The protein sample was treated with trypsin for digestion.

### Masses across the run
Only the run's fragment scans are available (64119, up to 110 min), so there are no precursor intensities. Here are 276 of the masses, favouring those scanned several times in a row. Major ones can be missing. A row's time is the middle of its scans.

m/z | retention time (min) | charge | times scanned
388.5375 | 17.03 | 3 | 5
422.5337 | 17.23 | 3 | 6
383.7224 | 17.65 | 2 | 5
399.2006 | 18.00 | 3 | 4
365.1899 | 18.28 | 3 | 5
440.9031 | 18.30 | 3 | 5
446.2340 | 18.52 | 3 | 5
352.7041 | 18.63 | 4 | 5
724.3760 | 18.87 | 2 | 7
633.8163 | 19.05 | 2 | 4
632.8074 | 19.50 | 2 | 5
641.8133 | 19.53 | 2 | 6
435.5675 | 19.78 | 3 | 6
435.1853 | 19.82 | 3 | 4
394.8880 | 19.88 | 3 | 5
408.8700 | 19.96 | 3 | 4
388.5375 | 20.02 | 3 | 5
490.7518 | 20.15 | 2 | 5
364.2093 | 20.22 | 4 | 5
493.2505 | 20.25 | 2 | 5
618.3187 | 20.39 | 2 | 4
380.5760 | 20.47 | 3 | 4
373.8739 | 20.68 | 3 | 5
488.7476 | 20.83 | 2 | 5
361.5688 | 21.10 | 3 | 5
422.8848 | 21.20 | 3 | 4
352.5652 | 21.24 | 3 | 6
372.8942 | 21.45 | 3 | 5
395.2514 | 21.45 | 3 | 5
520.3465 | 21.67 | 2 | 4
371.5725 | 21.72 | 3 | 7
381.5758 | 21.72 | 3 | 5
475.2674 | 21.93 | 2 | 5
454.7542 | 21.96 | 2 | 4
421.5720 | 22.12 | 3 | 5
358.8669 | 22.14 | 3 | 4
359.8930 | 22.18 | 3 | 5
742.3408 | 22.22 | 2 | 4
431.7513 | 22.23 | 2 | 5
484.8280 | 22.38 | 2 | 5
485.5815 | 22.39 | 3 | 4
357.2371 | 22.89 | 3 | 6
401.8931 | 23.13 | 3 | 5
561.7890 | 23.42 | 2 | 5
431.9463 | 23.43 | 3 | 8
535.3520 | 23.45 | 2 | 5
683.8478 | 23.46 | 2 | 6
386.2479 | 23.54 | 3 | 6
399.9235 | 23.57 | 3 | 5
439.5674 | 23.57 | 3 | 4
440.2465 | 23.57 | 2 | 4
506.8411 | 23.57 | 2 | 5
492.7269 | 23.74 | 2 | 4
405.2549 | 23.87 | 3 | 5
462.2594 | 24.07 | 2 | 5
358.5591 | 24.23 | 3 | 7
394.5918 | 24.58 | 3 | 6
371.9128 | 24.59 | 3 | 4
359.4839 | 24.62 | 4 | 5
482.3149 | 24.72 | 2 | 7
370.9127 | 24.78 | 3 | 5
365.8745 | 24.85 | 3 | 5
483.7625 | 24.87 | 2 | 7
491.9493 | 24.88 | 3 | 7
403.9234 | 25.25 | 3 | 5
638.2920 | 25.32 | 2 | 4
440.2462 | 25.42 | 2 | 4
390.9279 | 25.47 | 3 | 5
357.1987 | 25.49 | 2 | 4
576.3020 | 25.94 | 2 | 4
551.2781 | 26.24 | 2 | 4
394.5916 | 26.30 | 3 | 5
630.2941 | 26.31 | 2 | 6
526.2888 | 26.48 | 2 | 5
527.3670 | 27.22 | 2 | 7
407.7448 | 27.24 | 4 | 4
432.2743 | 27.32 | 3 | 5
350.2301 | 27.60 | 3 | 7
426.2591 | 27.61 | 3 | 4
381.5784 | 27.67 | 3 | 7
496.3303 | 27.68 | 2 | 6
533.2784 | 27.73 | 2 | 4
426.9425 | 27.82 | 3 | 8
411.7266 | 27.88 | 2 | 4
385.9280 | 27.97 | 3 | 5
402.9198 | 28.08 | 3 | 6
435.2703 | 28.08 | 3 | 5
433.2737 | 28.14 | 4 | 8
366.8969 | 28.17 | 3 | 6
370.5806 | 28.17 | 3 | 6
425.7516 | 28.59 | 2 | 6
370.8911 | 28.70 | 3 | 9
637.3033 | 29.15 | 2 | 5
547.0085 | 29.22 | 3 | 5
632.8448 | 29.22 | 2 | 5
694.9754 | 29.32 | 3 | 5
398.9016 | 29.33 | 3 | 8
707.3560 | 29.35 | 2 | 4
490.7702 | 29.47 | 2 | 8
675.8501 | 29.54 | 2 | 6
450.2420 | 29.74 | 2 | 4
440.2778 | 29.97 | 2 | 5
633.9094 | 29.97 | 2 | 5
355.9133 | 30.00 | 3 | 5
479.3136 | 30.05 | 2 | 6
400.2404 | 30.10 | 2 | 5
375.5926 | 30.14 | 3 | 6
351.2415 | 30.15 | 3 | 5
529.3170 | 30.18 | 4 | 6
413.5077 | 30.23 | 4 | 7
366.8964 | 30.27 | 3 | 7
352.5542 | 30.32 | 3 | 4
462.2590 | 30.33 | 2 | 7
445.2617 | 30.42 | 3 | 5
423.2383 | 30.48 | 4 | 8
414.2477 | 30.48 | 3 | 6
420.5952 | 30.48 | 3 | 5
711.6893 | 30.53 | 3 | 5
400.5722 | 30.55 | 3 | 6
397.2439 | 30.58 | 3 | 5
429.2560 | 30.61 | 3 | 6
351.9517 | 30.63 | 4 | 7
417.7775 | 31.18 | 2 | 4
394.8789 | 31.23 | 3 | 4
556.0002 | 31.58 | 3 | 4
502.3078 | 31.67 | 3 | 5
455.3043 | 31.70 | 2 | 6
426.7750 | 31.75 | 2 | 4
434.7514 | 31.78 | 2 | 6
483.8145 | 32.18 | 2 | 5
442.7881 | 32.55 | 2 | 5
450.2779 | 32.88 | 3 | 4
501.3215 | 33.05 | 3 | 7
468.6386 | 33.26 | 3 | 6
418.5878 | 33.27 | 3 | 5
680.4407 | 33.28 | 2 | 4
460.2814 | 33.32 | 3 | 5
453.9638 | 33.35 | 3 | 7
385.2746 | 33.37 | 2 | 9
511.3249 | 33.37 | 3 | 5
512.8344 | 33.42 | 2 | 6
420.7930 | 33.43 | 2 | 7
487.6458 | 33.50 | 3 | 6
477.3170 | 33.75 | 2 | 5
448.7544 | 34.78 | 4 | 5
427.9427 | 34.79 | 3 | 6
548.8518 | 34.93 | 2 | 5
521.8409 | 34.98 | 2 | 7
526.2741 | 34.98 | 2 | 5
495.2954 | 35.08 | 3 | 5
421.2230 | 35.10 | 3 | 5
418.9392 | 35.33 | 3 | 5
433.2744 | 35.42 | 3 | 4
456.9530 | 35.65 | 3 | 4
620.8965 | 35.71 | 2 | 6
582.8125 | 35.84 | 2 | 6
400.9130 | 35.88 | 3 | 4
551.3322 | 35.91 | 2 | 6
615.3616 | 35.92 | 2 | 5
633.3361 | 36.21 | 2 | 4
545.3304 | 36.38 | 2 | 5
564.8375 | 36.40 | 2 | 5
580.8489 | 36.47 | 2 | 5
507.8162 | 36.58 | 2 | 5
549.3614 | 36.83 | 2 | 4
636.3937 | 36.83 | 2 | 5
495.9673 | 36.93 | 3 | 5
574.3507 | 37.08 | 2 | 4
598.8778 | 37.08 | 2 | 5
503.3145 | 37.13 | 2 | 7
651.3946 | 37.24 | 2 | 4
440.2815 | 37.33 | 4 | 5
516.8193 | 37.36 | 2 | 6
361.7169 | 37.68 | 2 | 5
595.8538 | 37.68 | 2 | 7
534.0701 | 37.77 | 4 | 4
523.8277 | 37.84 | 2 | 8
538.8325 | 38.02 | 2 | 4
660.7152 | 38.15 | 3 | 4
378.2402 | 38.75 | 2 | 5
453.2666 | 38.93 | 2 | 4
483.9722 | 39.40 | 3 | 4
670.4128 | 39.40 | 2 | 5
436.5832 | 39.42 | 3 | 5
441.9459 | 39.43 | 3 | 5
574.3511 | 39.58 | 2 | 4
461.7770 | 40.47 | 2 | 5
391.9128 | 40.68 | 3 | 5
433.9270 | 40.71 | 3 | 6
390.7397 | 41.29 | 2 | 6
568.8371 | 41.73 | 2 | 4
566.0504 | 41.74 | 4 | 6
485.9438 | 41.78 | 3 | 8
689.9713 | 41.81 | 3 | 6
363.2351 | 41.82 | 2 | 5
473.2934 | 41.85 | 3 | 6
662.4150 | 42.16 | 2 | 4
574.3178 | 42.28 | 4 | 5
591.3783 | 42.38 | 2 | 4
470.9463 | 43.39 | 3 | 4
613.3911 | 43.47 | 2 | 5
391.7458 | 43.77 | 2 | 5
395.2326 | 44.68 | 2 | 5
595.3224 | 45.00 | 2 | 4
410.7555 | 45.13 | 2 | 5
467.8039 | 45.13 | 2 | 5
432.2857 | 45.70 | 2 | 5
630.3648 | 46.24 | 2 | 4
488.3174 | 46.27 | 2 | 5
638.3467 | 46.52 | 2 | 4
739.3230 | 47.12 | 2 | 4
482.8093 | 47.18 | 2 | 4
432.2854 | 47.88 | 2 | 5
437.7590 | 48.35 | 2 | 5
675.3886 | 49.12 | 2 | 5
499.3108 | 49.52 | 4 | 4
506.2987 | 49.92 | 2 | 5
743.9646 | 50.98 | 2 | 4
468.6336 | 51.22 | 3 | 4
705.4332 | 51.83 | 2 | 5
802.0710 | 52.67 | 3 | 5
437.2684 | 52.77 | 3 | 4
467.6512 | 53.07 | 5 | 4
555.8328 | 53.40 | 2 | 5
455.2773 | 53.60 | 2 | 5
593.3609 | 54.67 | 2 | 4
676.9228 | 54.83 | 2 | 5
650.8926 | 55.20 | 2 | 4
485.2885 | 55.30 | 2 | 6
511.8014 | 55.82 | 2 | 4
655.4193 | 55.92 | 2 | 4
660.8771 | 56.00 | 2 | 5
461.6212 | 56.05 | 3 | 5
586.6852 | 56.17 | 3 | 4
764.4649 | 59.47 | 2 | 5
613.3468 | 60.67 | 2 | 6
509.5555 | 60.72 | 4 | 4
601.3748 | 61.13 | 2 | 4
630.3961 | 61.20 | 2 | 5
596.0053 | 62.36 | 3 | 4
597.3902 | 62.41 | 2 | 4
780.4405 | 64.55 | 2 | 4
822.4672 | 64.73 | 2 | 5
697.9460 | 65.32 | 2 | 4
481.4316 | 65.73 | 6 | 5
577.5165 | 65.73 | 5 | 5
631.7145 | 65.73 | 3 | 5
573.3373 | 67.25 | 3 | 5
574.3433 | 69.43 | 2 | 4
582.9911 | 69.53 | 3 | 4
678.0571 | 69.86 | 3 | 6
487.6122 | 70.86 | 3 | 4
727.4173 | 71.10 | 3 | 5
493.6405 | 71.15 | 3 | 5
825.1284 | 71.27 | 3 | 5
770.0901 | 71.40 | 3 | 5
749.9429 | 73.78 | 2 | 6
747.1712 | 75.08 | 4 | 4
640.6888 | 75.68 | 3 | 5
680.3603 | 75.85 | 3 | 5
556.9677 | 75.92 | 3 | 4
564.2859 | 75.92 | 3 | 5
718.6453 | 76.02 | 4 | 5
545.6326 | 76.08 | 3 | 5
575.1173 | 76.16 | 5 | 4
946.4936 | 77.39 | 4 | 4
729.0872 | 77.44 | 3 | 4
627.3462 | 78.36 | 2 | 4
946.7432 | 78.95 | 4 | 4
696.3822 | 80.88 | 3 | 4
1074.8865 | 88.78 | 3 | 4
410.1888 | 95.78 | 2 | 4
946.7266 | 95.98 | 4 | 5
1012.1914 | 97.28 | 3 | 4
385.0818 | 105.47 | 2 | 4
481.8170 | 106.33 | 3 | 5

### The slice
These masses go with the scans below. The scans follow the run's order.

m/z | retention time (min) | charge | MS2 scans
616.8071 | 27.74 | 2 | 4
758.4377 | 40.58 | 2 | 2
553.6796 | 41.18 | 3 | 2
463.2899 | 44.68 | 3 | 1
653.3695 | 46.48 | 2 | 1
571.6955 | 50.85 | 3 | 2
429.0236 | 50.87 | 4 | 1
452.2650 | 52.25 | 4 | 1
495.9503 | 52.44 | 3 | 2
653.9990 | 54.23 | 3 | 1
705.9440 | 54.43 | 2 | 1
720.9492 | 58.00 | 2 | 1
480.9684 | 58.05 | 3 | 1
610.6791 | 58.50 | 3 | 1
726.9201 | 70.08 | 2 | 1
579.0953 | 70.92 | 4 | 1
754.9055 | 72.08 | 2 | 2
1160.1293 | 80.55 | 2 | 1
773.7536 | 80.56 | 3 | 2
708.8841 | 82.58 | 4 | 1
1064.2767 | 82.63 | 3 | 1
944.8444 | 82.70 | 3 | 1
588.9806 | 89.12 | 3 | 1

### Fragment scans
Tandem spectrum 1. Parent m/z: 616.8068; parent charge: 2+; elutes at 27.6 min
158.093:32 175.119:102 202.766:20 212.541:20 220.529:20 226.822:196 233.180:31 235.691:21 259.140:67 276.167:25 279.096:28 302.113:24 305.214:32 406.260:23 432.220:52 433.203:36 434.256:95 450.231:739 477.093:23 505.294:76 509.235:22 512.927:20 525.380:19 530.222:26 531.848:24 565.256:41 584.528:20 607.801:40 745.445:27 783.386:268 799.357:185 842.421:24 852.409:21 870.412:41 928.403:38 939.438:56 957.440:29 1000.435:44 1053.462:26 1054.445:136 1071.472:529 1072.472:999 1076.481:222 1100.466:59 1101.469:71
Explained peaks: 158.093 (y(1)-NH3), 175.119 (y(1)), 259.140 (y(2)-NH3), 276.167 (y(2)), 279.096 (internal-YD), 305.214 (cleaved tag), 406.260 (a(1)), 432.220 (y(4)-H2O), 433.203 (y(4)-NH3), 434.256 (b(1)), 450.231 (y(4)), 505.294 (b(2)), 565.256 (y(5)), 607.801 (precursor-H2O^2), 783.386 (b(4)), 799.357 (y(7)), 842.421 (a(5)), 852.409 (b(5)-H2O), 870.412 (b(5)), 939.438 (b(6)-H2O), 957.440 (b(6))
Sequence: [TMTpro]-EAYDSSTR
Match probability: 99%
Other contenders: none

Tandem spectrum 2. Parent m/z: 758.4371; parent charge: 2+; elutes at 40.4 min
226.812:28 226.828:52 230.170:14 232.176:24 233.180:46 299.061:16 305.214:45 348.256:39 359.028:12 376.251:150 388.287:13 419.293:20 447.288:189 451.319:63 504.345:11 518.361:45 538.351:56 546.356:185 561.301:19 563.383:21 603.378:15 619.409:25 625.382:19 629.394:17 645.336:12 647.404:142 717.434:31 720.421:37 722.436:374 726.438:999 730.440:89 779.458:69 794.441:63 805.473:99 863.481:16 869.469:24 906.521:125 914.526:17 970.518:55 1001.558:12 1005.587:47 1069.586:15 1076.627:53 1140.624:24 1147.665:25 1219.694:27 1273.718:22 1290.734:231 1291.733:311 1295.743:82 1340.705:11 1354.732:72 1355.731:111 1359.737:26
Explained peaks: 305.214 (cleaved tag), 348.256 (a(1)), 376.251 (b(1)), 419.293 (a(2)), 447.288 (b(2)), 451.319 (y(1)), 518.361 (a(3)), 538.351 (y(2)), 546.356 (b(3)), 619.409 (a(4)), 625.382 (y(3)), 629.394 (b(4)-H2O), 647.404 (b(4)), 722.436 (y(4)), 726.438 (precursor-CH4SO^2), 730.440 (b(5)-CH4SO), 794.441 (b(5)), 805.473 (y(5)-CH4SO), 869.469 (y(5)), 906.521 (y(6)-CH4SO), 914.526 (b(7)-CH4SO), 970.518 (y(6)), 1001.558 (b(8)-CH4SO), 1005.587 (y(7)-CH4SO), 1069.586 (y(7)), 1076.627 (y(8)-CH4SO), 1140.624 (y(8))
Sequence: [TMTpro]-AAVTM[Oxidation]PSSK[TMTpro]
Match probability: 99%
Other contenders: none

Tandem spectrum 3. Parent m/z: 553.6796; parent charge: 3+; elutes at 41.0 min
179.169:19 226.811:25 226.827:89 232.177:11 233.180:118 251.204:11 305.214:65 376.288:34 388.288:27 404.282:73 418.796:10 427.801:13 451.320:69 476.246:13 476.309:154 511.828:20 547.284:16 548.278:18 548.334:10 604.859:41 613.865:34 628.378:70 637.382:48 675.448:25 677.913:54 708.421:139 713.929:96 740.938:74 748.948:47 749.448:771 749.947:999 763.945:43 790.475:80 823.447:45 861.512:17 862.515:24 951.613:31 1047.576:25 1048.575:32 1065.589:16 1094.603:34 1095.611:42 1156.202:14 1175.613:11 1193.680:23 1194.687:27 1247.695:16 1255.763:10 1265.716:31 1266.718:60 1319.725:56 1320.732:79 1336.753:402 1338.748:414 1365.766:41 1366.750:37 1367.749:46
Explained peaks: 305.214 (cleaved tag), 376.288 (a(1)), 404.282 (b(1)), 418.796 (b(2)^2), 451.320 (y(1)), 476.309 (b(3)^2), 511.828 (b(4)^2), 604.859 (b(6)^2), 628.378 (y(6)^2), 637.382 (y(3)), 708.421 (y(4)), 823.447 (y(5)), 951.613 (b(3))
Sequence: [TMTpro]-VK[TMTpro]DAGEK[TMTpro]
Match probability: 95%
Other contenders: none

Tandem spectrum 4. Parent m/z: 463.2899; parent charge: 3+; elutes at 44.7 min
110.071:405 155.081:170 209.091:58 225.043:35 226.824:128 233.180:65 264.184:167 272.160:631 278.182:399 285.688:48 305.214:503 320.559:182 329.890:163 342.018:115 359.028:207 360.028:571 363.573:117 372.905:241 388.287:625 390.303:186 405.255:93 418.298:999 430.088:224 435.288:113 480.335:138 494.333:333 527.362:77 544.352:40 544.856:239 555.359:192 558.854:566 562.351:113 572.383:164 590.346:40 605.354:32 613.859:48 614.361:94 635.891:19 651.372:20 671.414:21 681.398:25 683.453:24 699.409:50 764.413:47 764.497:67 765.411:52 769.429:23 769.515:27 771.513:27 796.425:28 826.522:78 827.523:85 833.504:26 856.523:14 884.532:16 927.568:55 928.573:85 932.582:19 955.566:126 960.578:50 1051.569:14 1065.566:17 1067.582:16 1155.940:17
Explained peaks: 110.071 (Imm-H), 155.081 (internal-PG), 272.160 (y(3)), 278.182 (b(2)^2), 305.214 (cleaved tag), 390.303 (a(1)), 418.298 (b(1)), 494.333 (b(3)^2), 527.362 (a(2)), 555.359 (b(2)), 558.854 (b(4)^2), 562.351 (internal-K[TMTpro]E), 635.891 (b(6)^2), 681.398 (internal-HK[TMTpro]E-H2O), 699.409 (internal-HK[TMTpro]E), 833.504 (y(5))
Sequence: [TMTpro]-LHK[TMTpro]EPGV
Match probability: 90%
Other contenders: none

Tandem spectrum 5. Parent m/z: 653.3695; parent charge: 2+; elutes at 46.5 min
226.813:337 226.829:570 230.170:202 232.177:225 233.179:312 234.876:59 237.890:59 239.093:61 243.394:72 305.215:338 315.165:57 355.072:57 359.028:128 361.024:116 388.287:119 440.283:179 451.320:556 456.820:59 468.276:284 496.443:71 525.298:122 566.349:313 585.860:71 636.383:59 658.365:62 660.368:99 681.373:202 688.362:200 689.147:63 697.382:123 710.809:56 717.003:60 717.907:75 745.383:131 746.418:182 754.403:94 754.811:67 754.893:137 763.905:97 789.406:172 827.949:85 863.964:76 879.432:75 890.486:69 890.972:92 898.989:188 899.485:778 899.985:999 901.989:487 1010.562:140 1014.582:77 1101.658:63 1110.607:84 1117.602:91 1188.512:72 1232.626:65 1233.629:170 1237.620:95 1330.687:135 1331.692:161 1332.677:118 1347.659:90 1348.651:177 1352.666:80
Explained peaks: -
Sequence: not identified

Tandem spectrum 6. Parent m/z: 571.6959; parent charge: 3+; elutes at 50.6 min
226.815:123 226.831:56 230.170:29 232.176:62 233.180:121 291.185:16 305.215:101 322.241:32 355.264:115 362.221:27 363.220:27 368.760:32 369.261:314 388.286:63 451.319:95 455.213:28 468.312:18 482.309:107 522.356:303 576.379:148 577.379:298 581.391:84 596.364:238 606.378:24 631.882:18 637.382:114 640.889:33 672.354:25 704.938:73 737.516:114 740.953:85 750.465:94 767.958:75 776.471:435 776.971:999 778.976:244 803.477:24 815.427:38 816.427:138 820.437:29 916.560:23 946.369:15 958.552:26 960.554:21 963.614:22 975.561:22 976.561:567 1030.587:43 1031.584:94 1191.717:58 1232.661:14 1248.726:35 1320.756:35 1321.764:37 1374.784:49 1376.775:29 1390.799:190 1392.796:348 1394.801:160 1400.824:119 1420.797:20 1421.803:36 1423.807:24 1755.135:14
Explained peaks: 305.215 (cleaved tag), 369.261 (b(1)^2), 451.319 (y(1)), 455.213 (internal-PELD), 482.309 (b(3)^2), 522.356 (y(2)), 596.364 (b(5)^2), 631.882 (b(6)^2), 637.382 (y(3)), 737.516 (b(1)), 750.465 (y(4)), 958.552 (y(6)-H2O), 963.614 (b(3)), 976.561 (y(6)), 1191.717 (b(5))
Sequence: [TMTpro]-K[TMTpro]PELDAK[TMTpro]
Match probability: 99%
Other contenders: none

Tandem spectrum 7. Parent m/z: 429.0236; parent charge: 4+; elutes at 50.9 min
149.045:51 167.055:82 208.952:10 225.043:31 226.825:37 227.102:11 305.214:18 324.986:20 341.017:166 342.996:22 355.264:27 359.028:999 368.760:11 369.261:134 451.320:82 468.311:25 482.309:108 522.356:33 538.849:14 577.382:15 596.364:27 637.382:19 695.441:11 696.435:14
Same neutral mass as scan 6, at another charge and at about the same time. Shared peaks include scan 6's b(1)^2, b(3)^2, b(5)^2, y(1), y(2) and y(3).
Explained peaks: 305.214 (cleaved tag), 369.261 (b(1)^2), 451.320 (y(1)), 482.309 (b(3)^2), 522.356 (y(2)), 538.849 (b(4)^2), 596.364 (b(5)^2), 637.382 (y(3))
Sequence: [TMTpro]-K[TMTpro]PELDAK[TMTpro]
Match probability: 99%
Other contenders: none

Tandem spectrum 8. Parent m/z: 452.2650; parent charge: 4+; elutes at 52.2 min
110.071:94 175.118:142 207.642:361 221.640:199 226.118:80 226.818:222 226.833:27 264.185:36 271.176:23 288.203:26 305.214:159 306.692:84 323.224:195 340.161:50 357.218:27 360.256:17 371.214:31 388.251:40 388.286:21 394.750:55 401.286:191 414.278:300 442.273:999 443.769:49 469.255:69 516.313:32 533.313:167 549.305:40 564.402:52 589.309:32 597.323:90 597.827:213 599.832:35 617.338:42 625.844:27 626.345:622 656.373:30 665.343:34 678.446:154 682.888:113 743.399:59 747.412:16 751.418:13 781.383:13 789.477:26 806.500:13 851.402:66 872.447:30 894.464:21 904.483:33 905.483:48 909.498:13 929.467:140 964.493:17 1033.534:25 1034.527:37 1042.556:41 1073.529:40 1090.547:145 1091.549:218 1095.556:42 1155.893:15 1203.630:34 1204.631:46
Explained peaks: 110.071 (Imm-H), 175.118 (y(1)), 221.640 (b(1)^2), 271.176 (y(2)-NH3), 288.203 (y(2)), 305.214 (cleaved tag), 371.214 (b(4)^2), 414.278 (a(1)), 442.273 (b(1)), 533.313 (y(6)^2), 682.888 (y(9)^2)
Sequence: [TMTpro]-HADLDTEK[TMTpro]IR
Match probability: 85%
Other contenders: none

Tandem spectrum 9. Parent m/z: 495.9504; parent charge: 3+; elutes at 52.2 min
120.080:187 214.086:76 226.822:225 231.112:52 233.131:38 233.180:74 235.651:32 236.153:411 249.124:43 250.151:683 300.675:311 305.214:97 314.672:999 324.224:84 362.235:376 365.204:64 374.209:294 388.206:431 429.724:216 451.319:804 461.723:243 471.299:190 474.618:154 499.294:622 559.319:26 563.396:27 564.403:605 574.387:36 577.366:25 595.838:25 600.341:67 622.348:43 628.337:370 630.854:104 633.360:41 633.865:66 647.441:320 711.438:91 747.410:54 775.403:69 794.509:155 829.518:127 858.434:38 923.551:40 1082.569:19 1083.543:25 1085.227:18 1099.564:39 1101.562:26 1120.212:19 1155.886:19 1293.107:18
Explained peaks: 120.080 (Imm-F), 250.151 (b(2)^2), 305.214 (cleaved tag), 314.672 (b(3)^2), 362.235 (b(1)), 388.206 (b(4)^2), 451.319 (y(1)), 461.723 (b(5)^2), 471.299 (a(2)), 474.618 (precursor-CH4SO^3), 499.294 (b(2)), 564.403 (y(2)), 600.341 (a(3)), 628.337 (b(3)), 647.441 (y(3)-CH4SO), 711.438 (y(3)), 747.410 (a(4)), 775.403 (b(4)), 794.509 (y(4)-CH4SO), 923.551 (y(5)-CH4SO)
Sequence: [TMTpro]-GHEFM[Oxidation]LK[TMTpro]
Match probability: 99%
Other contenders: none

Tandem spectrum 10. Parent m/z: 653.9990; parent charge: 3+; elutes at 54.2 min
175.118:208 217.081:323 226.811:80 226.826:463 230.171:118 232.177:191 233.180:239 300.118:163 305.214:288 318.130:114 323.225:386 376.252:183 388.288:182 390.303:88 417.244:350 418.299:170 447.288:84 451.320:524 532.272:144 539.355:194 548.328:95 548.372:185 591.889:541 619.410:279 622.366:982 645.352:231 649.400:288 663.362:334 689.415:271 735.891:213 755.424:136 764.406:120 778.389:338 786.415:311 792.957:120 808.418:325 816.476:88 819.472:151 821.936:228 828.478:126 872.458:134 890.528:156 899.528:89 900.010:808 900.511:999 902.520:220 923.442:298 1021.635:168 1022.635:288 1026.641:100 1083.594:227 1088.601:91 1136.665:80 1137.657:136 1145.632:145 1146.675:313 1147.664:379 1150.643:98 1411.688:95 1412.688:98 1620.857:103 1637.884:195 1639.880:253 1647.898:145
Explained peaks: 175.118 (y(1)), 217.081 (b(2)), 300.118 (b(3)-H2O), 305.214 (cleaved tag), 318.130 (b(3)), 417.244 (y(3)), 532.272 (y(4)), 645.352 (y(5)), 663.362 (internal-DK[TMTpro]D), 735.891 (y(9)^2), 764.406 (internal-TDK[TMTpro]D), 786.415 (y(10)^2), 808.418 (y(6)), 821.936 (y(11)^2), 872.458 (y(12)^2), 923.442 (y(7)), 1411.688 (b(10)-NH3), 1412.688 (b(10)-NH3 iso1)
Sequence: TDTATDK[TMTpro]DYLDIER
Match probability: 99%
Other contenders: none

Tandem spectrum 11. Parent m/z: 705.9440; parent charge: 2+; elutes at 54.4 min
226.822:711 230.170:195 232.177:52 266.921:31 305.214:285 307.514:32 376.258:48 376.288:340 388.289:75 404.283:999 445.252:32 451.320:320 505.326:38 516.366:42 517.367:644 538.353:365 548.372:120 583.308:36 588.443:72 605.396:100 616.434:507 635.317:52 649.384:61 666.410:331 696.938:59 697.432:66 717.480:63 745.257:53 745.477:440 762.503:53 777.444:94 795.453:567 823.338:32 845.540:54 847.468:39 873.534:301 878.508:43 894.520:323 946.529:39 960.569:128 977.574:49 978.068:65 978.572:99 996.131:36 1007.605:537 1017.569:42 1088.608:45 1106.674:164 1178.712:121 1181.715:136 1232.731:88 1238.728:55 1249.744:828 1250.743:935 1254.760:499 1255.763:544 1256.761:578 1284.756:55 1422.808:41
Explained peaks: 305.214 (cleaved tag), 376.288 (a(1)), 404.283 (b(1)), 451.320 (y(1)), 517.367 (b(2)), 538.353 (y(2)), 588.443 (a(3)), 616.434 (b(3)), 649.384 (y(3)-NH3), 666.410 (y(3)), 696.938 (precursor-H2O^2), 697.432 (precursor-NH3^2), 717.480 (a(4)), 745.477 (b(4)), 777.444 (y(4)-H2O), 795.453 (y(4)), 845.540 (a(5)), 873.534 (b(5)), 894.520 (y(5)), 960.569 (b(6)), 1007.605 (y(6))
Sequence: [TMTpro]-VLVEQSK[TMTpro]
Match probability: 99%
Other contenders: none

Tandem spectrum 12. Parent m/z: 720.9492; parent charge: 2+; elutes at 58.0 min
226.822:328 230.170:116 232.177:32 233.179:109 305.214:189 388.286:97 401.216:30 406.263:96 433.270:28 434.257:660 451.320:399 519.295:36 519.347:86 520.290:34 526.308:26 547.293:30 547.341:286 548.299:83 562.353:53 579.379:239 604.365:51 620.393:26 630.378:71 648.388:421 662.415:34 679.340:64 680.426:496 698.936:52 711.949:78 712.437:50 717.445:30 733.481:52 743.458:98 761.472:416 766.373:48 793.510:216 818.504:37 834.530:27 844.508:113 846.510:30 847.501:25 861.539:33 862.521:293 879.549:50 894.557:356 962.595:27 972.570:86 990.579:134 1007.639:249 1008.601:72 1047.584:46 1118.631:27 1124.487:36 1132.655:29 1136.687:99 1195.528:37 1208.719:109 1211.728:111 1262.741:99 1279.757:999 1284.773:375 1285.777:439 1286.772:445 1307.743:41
Explained peaks: 305.214 (cleaved tag), 406.263 (a(1)), 434.257 (b(1)), 451.320 (y(1)), 519.347 (a(2)), 547.341 (b(2)), 562.353 (y(2)-NH3), 579.379 (y(2)), 620.393 (a(3)), 630.378 (b(3)-H2O), 648.388 (b(3)), 662.415 (y(3)-H2O), 680.426 (y(3)), 711.949 (precursor-H2O^2), 712.437 (precursor-NH3^2), 733.481 (a(4)), 743.458 (b(4)-H2O), 761.472 (b(4)), 793.510 (y(4)), 834.530 (a(5)), 844.508 (b(5)-H2O), 862.521 (b(5)), 894.557 (y(5)), 972.570 (b(6)-H2O), 990.579 (b(6)), 1007.639 (y(6))
Sequence: [TMTpro]-EITLTQK[TMTpro]
Match probability: 99%
Other contenders: none

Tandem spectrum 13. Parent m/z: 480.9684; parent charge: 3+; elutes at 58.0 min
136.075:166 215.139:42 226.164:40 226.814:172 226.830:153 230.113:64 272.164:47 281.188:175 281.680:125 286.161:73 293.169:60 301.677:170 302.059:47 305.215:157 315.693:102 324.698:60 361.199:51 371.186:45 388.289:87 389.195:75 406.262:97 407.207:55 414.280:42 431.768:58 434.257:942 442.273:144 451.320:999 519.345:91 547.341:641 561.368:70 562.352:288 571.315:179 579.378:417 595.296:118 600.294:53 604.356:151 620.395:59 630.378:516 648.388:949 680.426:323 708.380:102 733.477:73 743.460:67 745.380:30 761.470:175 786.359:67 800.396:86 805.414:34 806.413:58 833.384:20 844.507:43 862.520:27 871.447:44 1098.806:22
The same neutral mass as scan 12, at another charge and at about the same time. Shared peaks include scan 12's b(1), b(2), b(3), b(4), b(5), y(1), y(2) and y(3).
Explained peaks: 215.139 (internal-IT), 226.164 (y(1)^2), 230.113 (internal-TQ), 281.680 (y(2)-NH3^2), 305.215 (cleaved tag), 406.262 (a(1)), 434.257 (b(1)), 451.320 (y(1)), 519.345 (a(2)), 547.341 (b(2)), 561.368 (y(2)-H2O), 562.352 (y(2)-NH3), 579.378 (y(2)), 620.395 (a(3)), 630.378 (b(3)-H2O), 648.388 (b(3)), 680.426 (y(3)), 733.477 (a(4)), 743.460 (b(4)-H2O), 761.470 (b(4)), 844.507 (b(5)-H2O), 862.520 (b(5))
Sequence: [TMTpro]-EITLTQK[TMTpro]
Match probability: 99%
Other contenders: none

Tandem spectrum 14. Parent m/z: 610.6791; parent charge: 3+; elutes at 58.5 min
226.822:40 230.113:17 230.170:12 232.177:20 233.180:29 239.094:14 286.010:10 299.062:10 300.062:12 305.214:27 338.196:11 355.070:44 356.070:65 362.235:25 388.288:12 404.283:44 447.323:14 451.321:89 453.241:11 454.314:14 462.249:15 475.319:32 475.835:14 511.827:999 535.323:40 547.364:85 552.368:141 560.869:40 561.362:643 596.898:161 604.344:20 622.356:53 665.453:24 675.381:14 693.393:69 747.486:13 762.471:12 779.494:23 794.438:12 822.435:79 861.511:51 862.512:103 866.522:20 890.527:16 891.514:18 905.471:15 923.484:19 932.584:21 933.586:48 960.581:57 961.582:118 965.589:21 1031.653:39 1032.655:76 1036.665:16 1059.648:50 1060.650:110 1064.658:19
Explained peaks: 305.214 (cleaved tag), 404.283 (b(1)), 451.321 (y(1)), 535.323 (b(2)), 552.368 (y(2)), 604.344 (b(3)-H2O), 622.356 (b(3)), 665.453 (y(3)), 675.381 (b(4)-H2O), 693.393 (b(4)), 762.471 (y(4)-NH3), 779.494 (y(4)), 794.438 (a(5)), 822.435 (b(5)), 890.527 (y(5)-NH3), 905.471 (b(6)-H2O), 923.484 (b(6))
Sequence: [TMTpro]-VMSAETQNLTK[TMTpro]
Match probability: 99%
Other contenders: none

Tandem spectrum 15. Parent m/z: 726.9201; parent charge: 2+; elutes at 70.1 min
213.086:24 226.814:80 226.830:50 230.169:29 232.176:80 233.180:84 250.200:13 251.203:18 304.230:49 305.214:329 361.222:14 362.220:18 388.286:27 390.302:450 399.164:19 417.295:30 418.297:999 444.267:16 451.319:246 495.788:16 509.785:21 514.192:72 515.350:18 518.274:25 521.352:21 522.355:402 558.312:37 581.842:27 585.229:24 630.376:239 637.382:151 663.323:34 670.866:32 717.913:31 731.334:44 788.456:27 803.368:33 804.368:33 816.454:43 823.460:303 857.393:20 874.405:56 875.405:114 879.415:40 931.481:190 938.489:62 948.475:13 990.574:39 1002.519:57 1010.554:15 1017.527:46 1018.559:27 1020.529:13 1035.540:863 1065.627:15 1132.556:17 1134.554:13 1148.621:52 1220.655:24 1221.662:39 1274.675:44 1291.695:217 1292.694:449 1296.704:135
Explained peaks: 213.086 (internal-PD), 305.214 (cleaved tag), 390.302 (a(1)), 399.164 (internal-PDW), 418.297 (b(1)), 451.319 (y(1)), 514.192 (internal-PDWD), 515.350 (b(2)), 518.274 (y(6)^2), 522.355 (y(2)), 585.229 (internal-PDWDA), 630.376 (b(3)), 637.382 (y(3)), 717.913 (precursor-H2O^2), 788.456 (a(4)), 816.454 (b(4)), 823.460 (y(4)), 931.481 (b(5)), 938.489 (y(5)), 1002.519 (b(6)), 1017.527 (y(6)-H2O), 1035.540 (y(6))
Sequence: [TMTpro]-LPDWDAK[TMTpro]
Match probability: 99%
Other contenders: none

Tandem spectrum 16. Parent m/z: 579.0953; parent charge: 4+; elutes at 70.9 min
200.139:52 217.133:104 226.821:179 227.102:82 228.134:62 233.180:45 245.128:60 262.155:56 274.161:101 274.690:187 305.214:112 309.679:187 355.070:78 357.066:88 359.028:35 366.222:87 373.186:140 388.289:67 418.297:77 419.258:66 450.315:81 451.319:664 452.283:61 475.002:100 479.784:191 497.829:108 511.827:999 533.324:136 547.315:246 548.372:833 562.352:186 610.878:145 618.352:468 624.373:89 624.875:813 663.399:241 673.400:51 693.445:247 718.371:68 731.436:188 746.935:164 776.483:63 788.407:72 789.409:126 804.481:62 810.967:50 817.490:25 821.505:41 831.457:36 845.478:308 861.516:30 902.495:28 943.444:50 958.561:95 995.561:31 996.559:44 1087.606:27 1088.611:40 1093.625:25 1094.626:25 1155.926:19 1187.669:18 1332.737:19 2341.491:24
Explained peaks: 305.214 (cleaved tag), 373.186 (internal-PFQ), 418.297 (b(1)), 451.319 (y(1)), 511.827 (b(4)^2), 533.324 (b(2)), 562.352 (a(3)), 624.875 (b(6)^2), 673.400 (b(7)^2), 693.445 (y(3)), 746.935 (b(8)^2), 804.481 (y(4)-NH3), 810.967 (b(9)^2), 821.505 (y(4))
Sequence: [TMTpro]-LN[Deamidated]GK[TMTpro]PEPFQLEK[TMTpro]
Match probability: 99%
Other contenders: none

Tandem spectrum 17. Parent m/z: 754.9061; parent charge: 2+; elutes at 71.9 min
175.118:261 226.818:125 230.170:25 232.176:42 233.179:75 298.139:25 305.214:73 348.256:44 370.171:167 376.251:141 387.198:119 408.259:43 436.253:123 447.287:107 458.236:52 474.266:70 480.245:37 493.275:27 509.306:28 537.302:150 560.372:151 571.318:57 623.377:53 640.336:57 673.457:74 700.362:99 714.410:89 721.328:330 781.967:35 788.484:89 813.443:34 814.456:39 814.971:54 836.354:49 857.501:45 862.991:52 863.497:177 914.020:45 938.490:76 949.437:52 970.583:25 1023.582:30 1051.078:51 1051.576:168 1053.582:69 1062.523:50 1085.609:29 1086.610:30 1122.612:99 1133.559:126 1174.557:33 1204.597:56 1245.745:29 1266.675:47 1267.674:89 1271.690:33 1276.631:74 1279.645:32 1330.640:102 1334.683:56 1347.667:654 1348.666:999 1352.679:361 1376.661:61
Explained peaks: 175.118 (y(1)), 305.214 (cleaved tag), 348.256 (a(1)), 376.251 (b(1)), 447.287 (b(2)), 560.372 (b(3)), 949.437 (y(7)), 1062.523 (y(8)), 1133.559 (y(9)), 1334.683 (b(9))
Sequence: [TMTpro]-AALMLMFDHR
Match probability: 30%
Other contenders: [TMTpro]-AALLMMFDHR (10%)
These differ by one swap of neighbours.
Probably co-isolated: [TMTpro]-MTPPGLDK[TMTpro]LPEAVER (3+, m/z 754.43): 474.266 (y(4)), 537.302 (b(2)), 700.362 (y(6)), 813.443 (y(7)), 1245.745 (y(8))

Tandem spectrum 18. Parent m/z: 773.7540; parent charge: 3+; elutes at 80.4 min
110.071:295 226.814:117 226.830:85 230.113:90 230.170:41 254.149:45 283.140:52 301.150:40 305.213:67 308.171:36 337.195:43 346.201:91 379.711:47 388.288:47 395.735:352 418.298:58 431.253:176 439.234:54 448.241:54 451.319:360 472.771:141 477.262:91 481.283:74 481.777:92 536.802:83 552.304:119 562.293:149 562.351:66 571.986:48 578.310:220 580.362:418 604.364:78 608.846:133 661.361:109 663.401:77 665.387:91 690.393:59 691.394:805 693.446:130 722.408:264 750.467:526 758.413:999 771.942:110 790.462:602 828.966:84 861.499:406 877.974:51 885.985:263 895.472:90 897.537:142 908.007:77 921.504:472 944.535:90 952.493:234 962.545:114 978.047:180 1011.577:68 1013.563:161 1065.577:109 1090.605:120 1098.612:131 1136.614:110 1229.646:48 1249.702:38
Explained peaks: 230.113 (internal-TQ), 283.140 (internal-ATQ-H2O), 301.150 (internal-ATQ), 305.213 (cleaved tag), 451.319 (y(1)), 477.262 (b(2)), 562.351 (y(2)-H2O), 578.310 (b(3)), 580.362 (y(2)), 663.401 (a(4)), 691.394 (b(4)), 693.446 (y(3)), 750.467 (y(4)), 790.462 (b(5)), 861.499 (b(6)), 897.537 (y(5)), 944.535 (b(7)-H2O), 962.545 (b(7)), 1011.577 (y(6)), 1090.605 (b(8)), 1098.612 (y(7)), 1229.646 (y(8))
Sequence: [TMTpro]-GDTLVATQMSNFGLEK[TMTpro]
Match probability: 99%
Other contenders: none
Probably co-isolated: [TMTpro]-IGEIRDDILNVNGGAIALGHPVGATGTR (4+, m/z 773.43): 562.293 (y(6)), 604.364 (b(3)), 661.361 (y(7)), 758.413 (y(8)), 895.472 (y(9)), 952.493 (y(10)), 1065.577 (y(11)), 1136.614 (y(12)), 1249.702 (y(13))

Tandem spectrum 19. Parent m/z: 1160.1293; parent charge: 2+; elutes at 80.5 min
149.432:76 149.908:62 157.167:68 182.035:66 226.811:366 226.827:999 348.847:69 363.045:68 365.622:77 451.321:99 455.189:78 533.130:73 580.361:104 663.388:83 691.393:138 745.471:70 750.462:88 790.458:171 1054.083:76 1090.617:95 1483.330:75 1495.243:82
The same neutral mass as scan 18, at another charge and at about the same time. Recurring here: scan 18's b(4), b(5), b(8), y(1), y(2) and y(4).
Explained peaks: 451.321 (y(1)), 580.361 (y(2)), 691.393 (b(4)), 750.462 (y(4)), 790.458 (b(5)), 1090.617 (b(8))
Sequence: [TMTpro]-GDTLVATQMSNFGLEK[TMTpro]
Match probability: 90%
Other contenders: none

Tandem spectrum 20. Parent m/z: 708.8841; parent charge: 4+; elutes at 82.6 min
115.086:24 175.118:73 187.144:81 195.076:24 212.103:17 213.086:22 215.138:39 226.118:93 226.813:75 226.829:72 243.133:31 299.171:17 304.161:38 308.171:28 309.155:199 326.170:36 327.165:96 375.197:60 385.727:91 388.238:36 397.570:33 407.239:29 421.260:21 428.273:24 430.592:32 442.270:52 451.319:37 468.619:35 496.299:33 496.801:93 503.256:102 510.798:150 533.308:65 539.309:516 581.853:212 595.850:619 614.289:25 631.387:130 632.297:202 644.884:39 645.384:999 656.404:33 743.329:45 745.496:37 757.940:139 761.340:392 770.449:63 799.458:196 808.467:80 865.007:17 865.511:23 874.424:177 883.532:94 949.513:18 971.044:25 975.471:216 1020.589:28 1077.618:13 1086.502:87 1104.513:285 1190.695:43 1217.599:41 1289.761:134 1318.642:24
Explained peaks: 175.118 (y(1)), 187.144 (internal-TI-CO), 215.138 (internal-TI), 226.118 (internal-PQ), 243.133 (internal-IE), 304.161 (y(2)), 308.171 (internal-LHG), 309.155 (internal-PQT-H2O), 327.165 (internal-PQT), 375.197 (y(3)), 385.727 (b(4)^2), 397.570 (b(8)^3), 407.239 (internal-HGLV), 430.592 (b(9)^3), 442.270 (b(5)^2), 503.256 (y(4)), 510.798 (b(6)^2), 539.309 (b(7)^2), 595.850 (b(8)^2), 614.289 (y(5)-H2O), 632.297 (y(5)), 645.384 (b(9)^2), 656.404 (b(3)), 743.329 (y(6)-H2O), 757.940 (b(11)^2), 761.340 (y(6)), 770.449 (b(4)), 799.458 (b(12)-H2O^2), 808.467 (b(12)^2), 865.007 (b(13)^2), 865.511 (b(5)-H2O), 874.424 (y(7)), 883.532 (b(5)), 971.044 (b(15)-H2O^2), 975.471 (y(8)), 1020.589 (b(6)), 1077.618 (b(7)), 1086.502 (y(9)-H2O), 1104.513 (y(9)), 1190.695 (b(8)), 1217.599 (y(10)), 1289.761 (b(9)), 1318.642 (y(11))
Sequence: [TMTpro]-THLNLHGLVPQTIETIEEQAER
Match probability: 99%
Other contenders: none

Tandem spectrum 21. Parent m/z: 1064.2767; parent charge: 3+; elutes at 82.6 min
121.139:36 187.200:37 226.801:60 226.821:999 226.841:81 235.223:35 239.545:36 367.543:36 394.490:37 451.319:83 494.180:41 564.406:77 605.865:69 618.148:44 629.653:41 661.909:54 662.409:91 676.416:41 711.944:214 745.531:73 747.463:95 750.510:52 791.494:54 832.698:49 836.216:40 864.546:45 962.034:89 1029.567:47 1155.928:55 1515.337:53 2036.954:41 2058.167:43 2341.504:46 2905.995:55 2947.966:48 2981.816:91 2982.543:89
Explained peaks: 451.319 (y(1)), 564.406 (y(2)), 605.865 (b(6)^2), 662.409 (b(7)^2), 711.944 (b(8)^2), 747.463 (b(9)^2), 750.510 (y(4)), 864.546 (y(5)), 962.034 (b(13)^2)
Sequence: [TMTpro]-SK[TMTpro]DASLLVAAQDDYLQNSVLK[TMTpro]
Match probability: 90%
Other contenders: none

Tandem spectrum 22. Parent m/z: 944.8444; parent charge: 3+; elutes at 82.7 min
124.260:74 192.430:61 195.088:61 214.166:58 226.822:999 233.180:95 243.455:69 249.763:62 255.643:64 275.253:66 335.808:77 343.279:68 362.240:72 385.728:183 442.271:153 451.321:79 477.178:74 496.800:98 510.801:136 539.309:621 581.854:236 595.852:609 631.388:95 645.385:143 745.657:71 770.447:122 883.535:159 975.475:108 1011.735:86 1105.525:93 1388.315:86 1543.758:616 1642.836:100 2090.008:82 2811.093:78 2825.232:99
The same neutral mass as scan 20, at another charge and at about the same time. Shared peaks include that scan's b(4)^2, b(5), b(5)^2, b(6)^2, b(7)^2, b(8)^2, b(9)^2 and y(8).
Explained peaks: 195.088 (internal-HG), 385.728 (b(4)^2), 442.271 (b(5)^2), 510.801 (b(6)^2), 539.309 (b(7)^2), 595.852 (b(8)^2), 645.385 (b(9)^2), 770.447 (b(4)), 883.535 (b(5)), 975.475 (y(8)), 1543.758 (y(13)), 1642.836 (y(14))
Sequence: [TMTpro]-THLNLHGLVPQTIETIEEQAER
Match probability: 90%
Other contenders: none

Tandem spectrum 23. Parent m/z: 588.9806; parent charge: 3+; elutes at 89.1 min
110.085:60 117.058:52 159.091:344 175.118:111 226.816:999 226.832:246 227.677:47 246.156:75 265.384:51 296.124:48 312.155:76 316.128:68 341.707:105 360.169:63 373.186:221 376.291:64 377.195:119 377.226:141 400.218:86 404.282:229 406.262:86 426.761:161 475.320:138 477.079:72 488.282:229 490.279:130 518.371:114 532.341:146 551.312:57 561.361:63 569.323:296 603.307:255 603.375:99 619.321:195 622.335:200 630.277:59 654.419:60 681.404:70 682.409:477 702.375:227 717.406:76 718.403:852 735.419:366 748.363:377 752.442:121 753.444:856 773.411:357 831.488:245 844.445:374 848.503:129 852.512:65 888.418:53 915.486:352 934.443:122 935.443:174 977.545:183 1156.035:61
Explained peaks: 159.091 (Imm-W), 175.118 (y(1)), 246.156 (y(2)), 360.169 (y(3)-NH3), 376.291 (a(1)), 377.195 (y(3)), 404.282 (b(1)), 475.320 (b(2)), 490.279 (y(4)), 532.341 (b(3)), 603.375 (b(4)), 619.321 (y(5)), 718.403 (b(5)), 748.363 (y(6)), 831.488 (b(6)), 934.443 (y(7))
Sequence: [TMTpro]-VAGADLWEELMAR
Match probability: 99%
Other contenders: none
Probably co-isolated: [TMTpro]-TYLAVAAAVDALER (3+, m/z 589.67): 488.282 (y(4)), 569.323 (b(2)), 603.307 (y(5)), 682.409 (b(3)), 702.375 (y(6)), 753.444 (b(4)), 773.411 (y(7)), 844.445 (y(8)), 852.512 (b(5)), 915.486 (y(9))

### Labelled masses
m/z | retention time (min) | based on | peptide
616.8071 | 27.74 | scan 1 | [TMTpro]-EAYDSSTR
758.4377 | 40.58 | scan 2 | [TMTpro]-AAVTM[Oxidation]PSSK[TMTpro]
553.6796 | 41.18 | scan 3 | [TMTpro]-VK[TMTpro]DAGEK[TMTpro]
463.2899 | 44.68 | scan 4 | [TMTpro]-LHK[TMTpro]EPGV
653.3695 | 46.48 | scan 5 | unassigned
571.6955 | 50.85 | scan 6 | [TMTpro]-K[TMTpro]PELDAK[TMTpro]
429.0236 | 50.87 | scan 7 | [TMTpro]-K[TMTpro]PELDAK[TMTpro]
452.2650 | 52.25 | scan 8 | [TMTpro]-HADLDTEK[TMTpro]IR
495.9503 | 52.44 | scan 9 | [TMTpro]-GHEFM[Oxidation]LK[TMTpro]
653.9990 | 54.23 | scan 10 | TDTATDK[TMTpro]DYLDIER
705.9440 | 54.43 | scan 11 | [TMTpro]-VLVEQSK[TMTpro]
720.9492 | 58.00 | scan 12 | [TMTpro]-EITLTQK[TMTpro]
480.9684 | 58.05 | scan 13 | [TMTpro]-EITLTQK[TMTpro]
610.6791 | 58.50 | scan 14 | [TMTpro]-VMSAETQNLTK[TMTpro]
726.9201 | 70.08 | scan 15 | [TMTpro]-LPDWDAK[TMTpro]
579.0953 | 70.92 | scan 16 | [TMTpro]-LN[Deamidated]GK[TMTpro]PEPFQLEK[TMTpro]
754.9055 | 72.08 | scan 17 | [TMTpro]-AALMLMFDHR (only a guess)
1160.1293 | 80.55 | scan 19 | [TMTpro]-GDTLVATQMSNFGLEK[TMTpro]
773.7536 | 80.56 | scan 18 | [TMTpro]-GDTLVATQMSNFGLEK[TMTpro]
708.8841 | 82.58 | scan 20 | [TMTpro]-THLNLHGLVPQTIETIEEQAER
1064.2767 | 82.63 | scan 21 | [TMTpro]-SK[TMTpro]DASLLVAAQDDYLQNSVLK[TMTpro]
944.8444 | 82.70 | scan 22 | [TMTpro]-THLNLHGLVPQTIETIEEQAER
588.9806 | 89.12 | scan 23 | [TMTpro]-VAGADLWEELMAR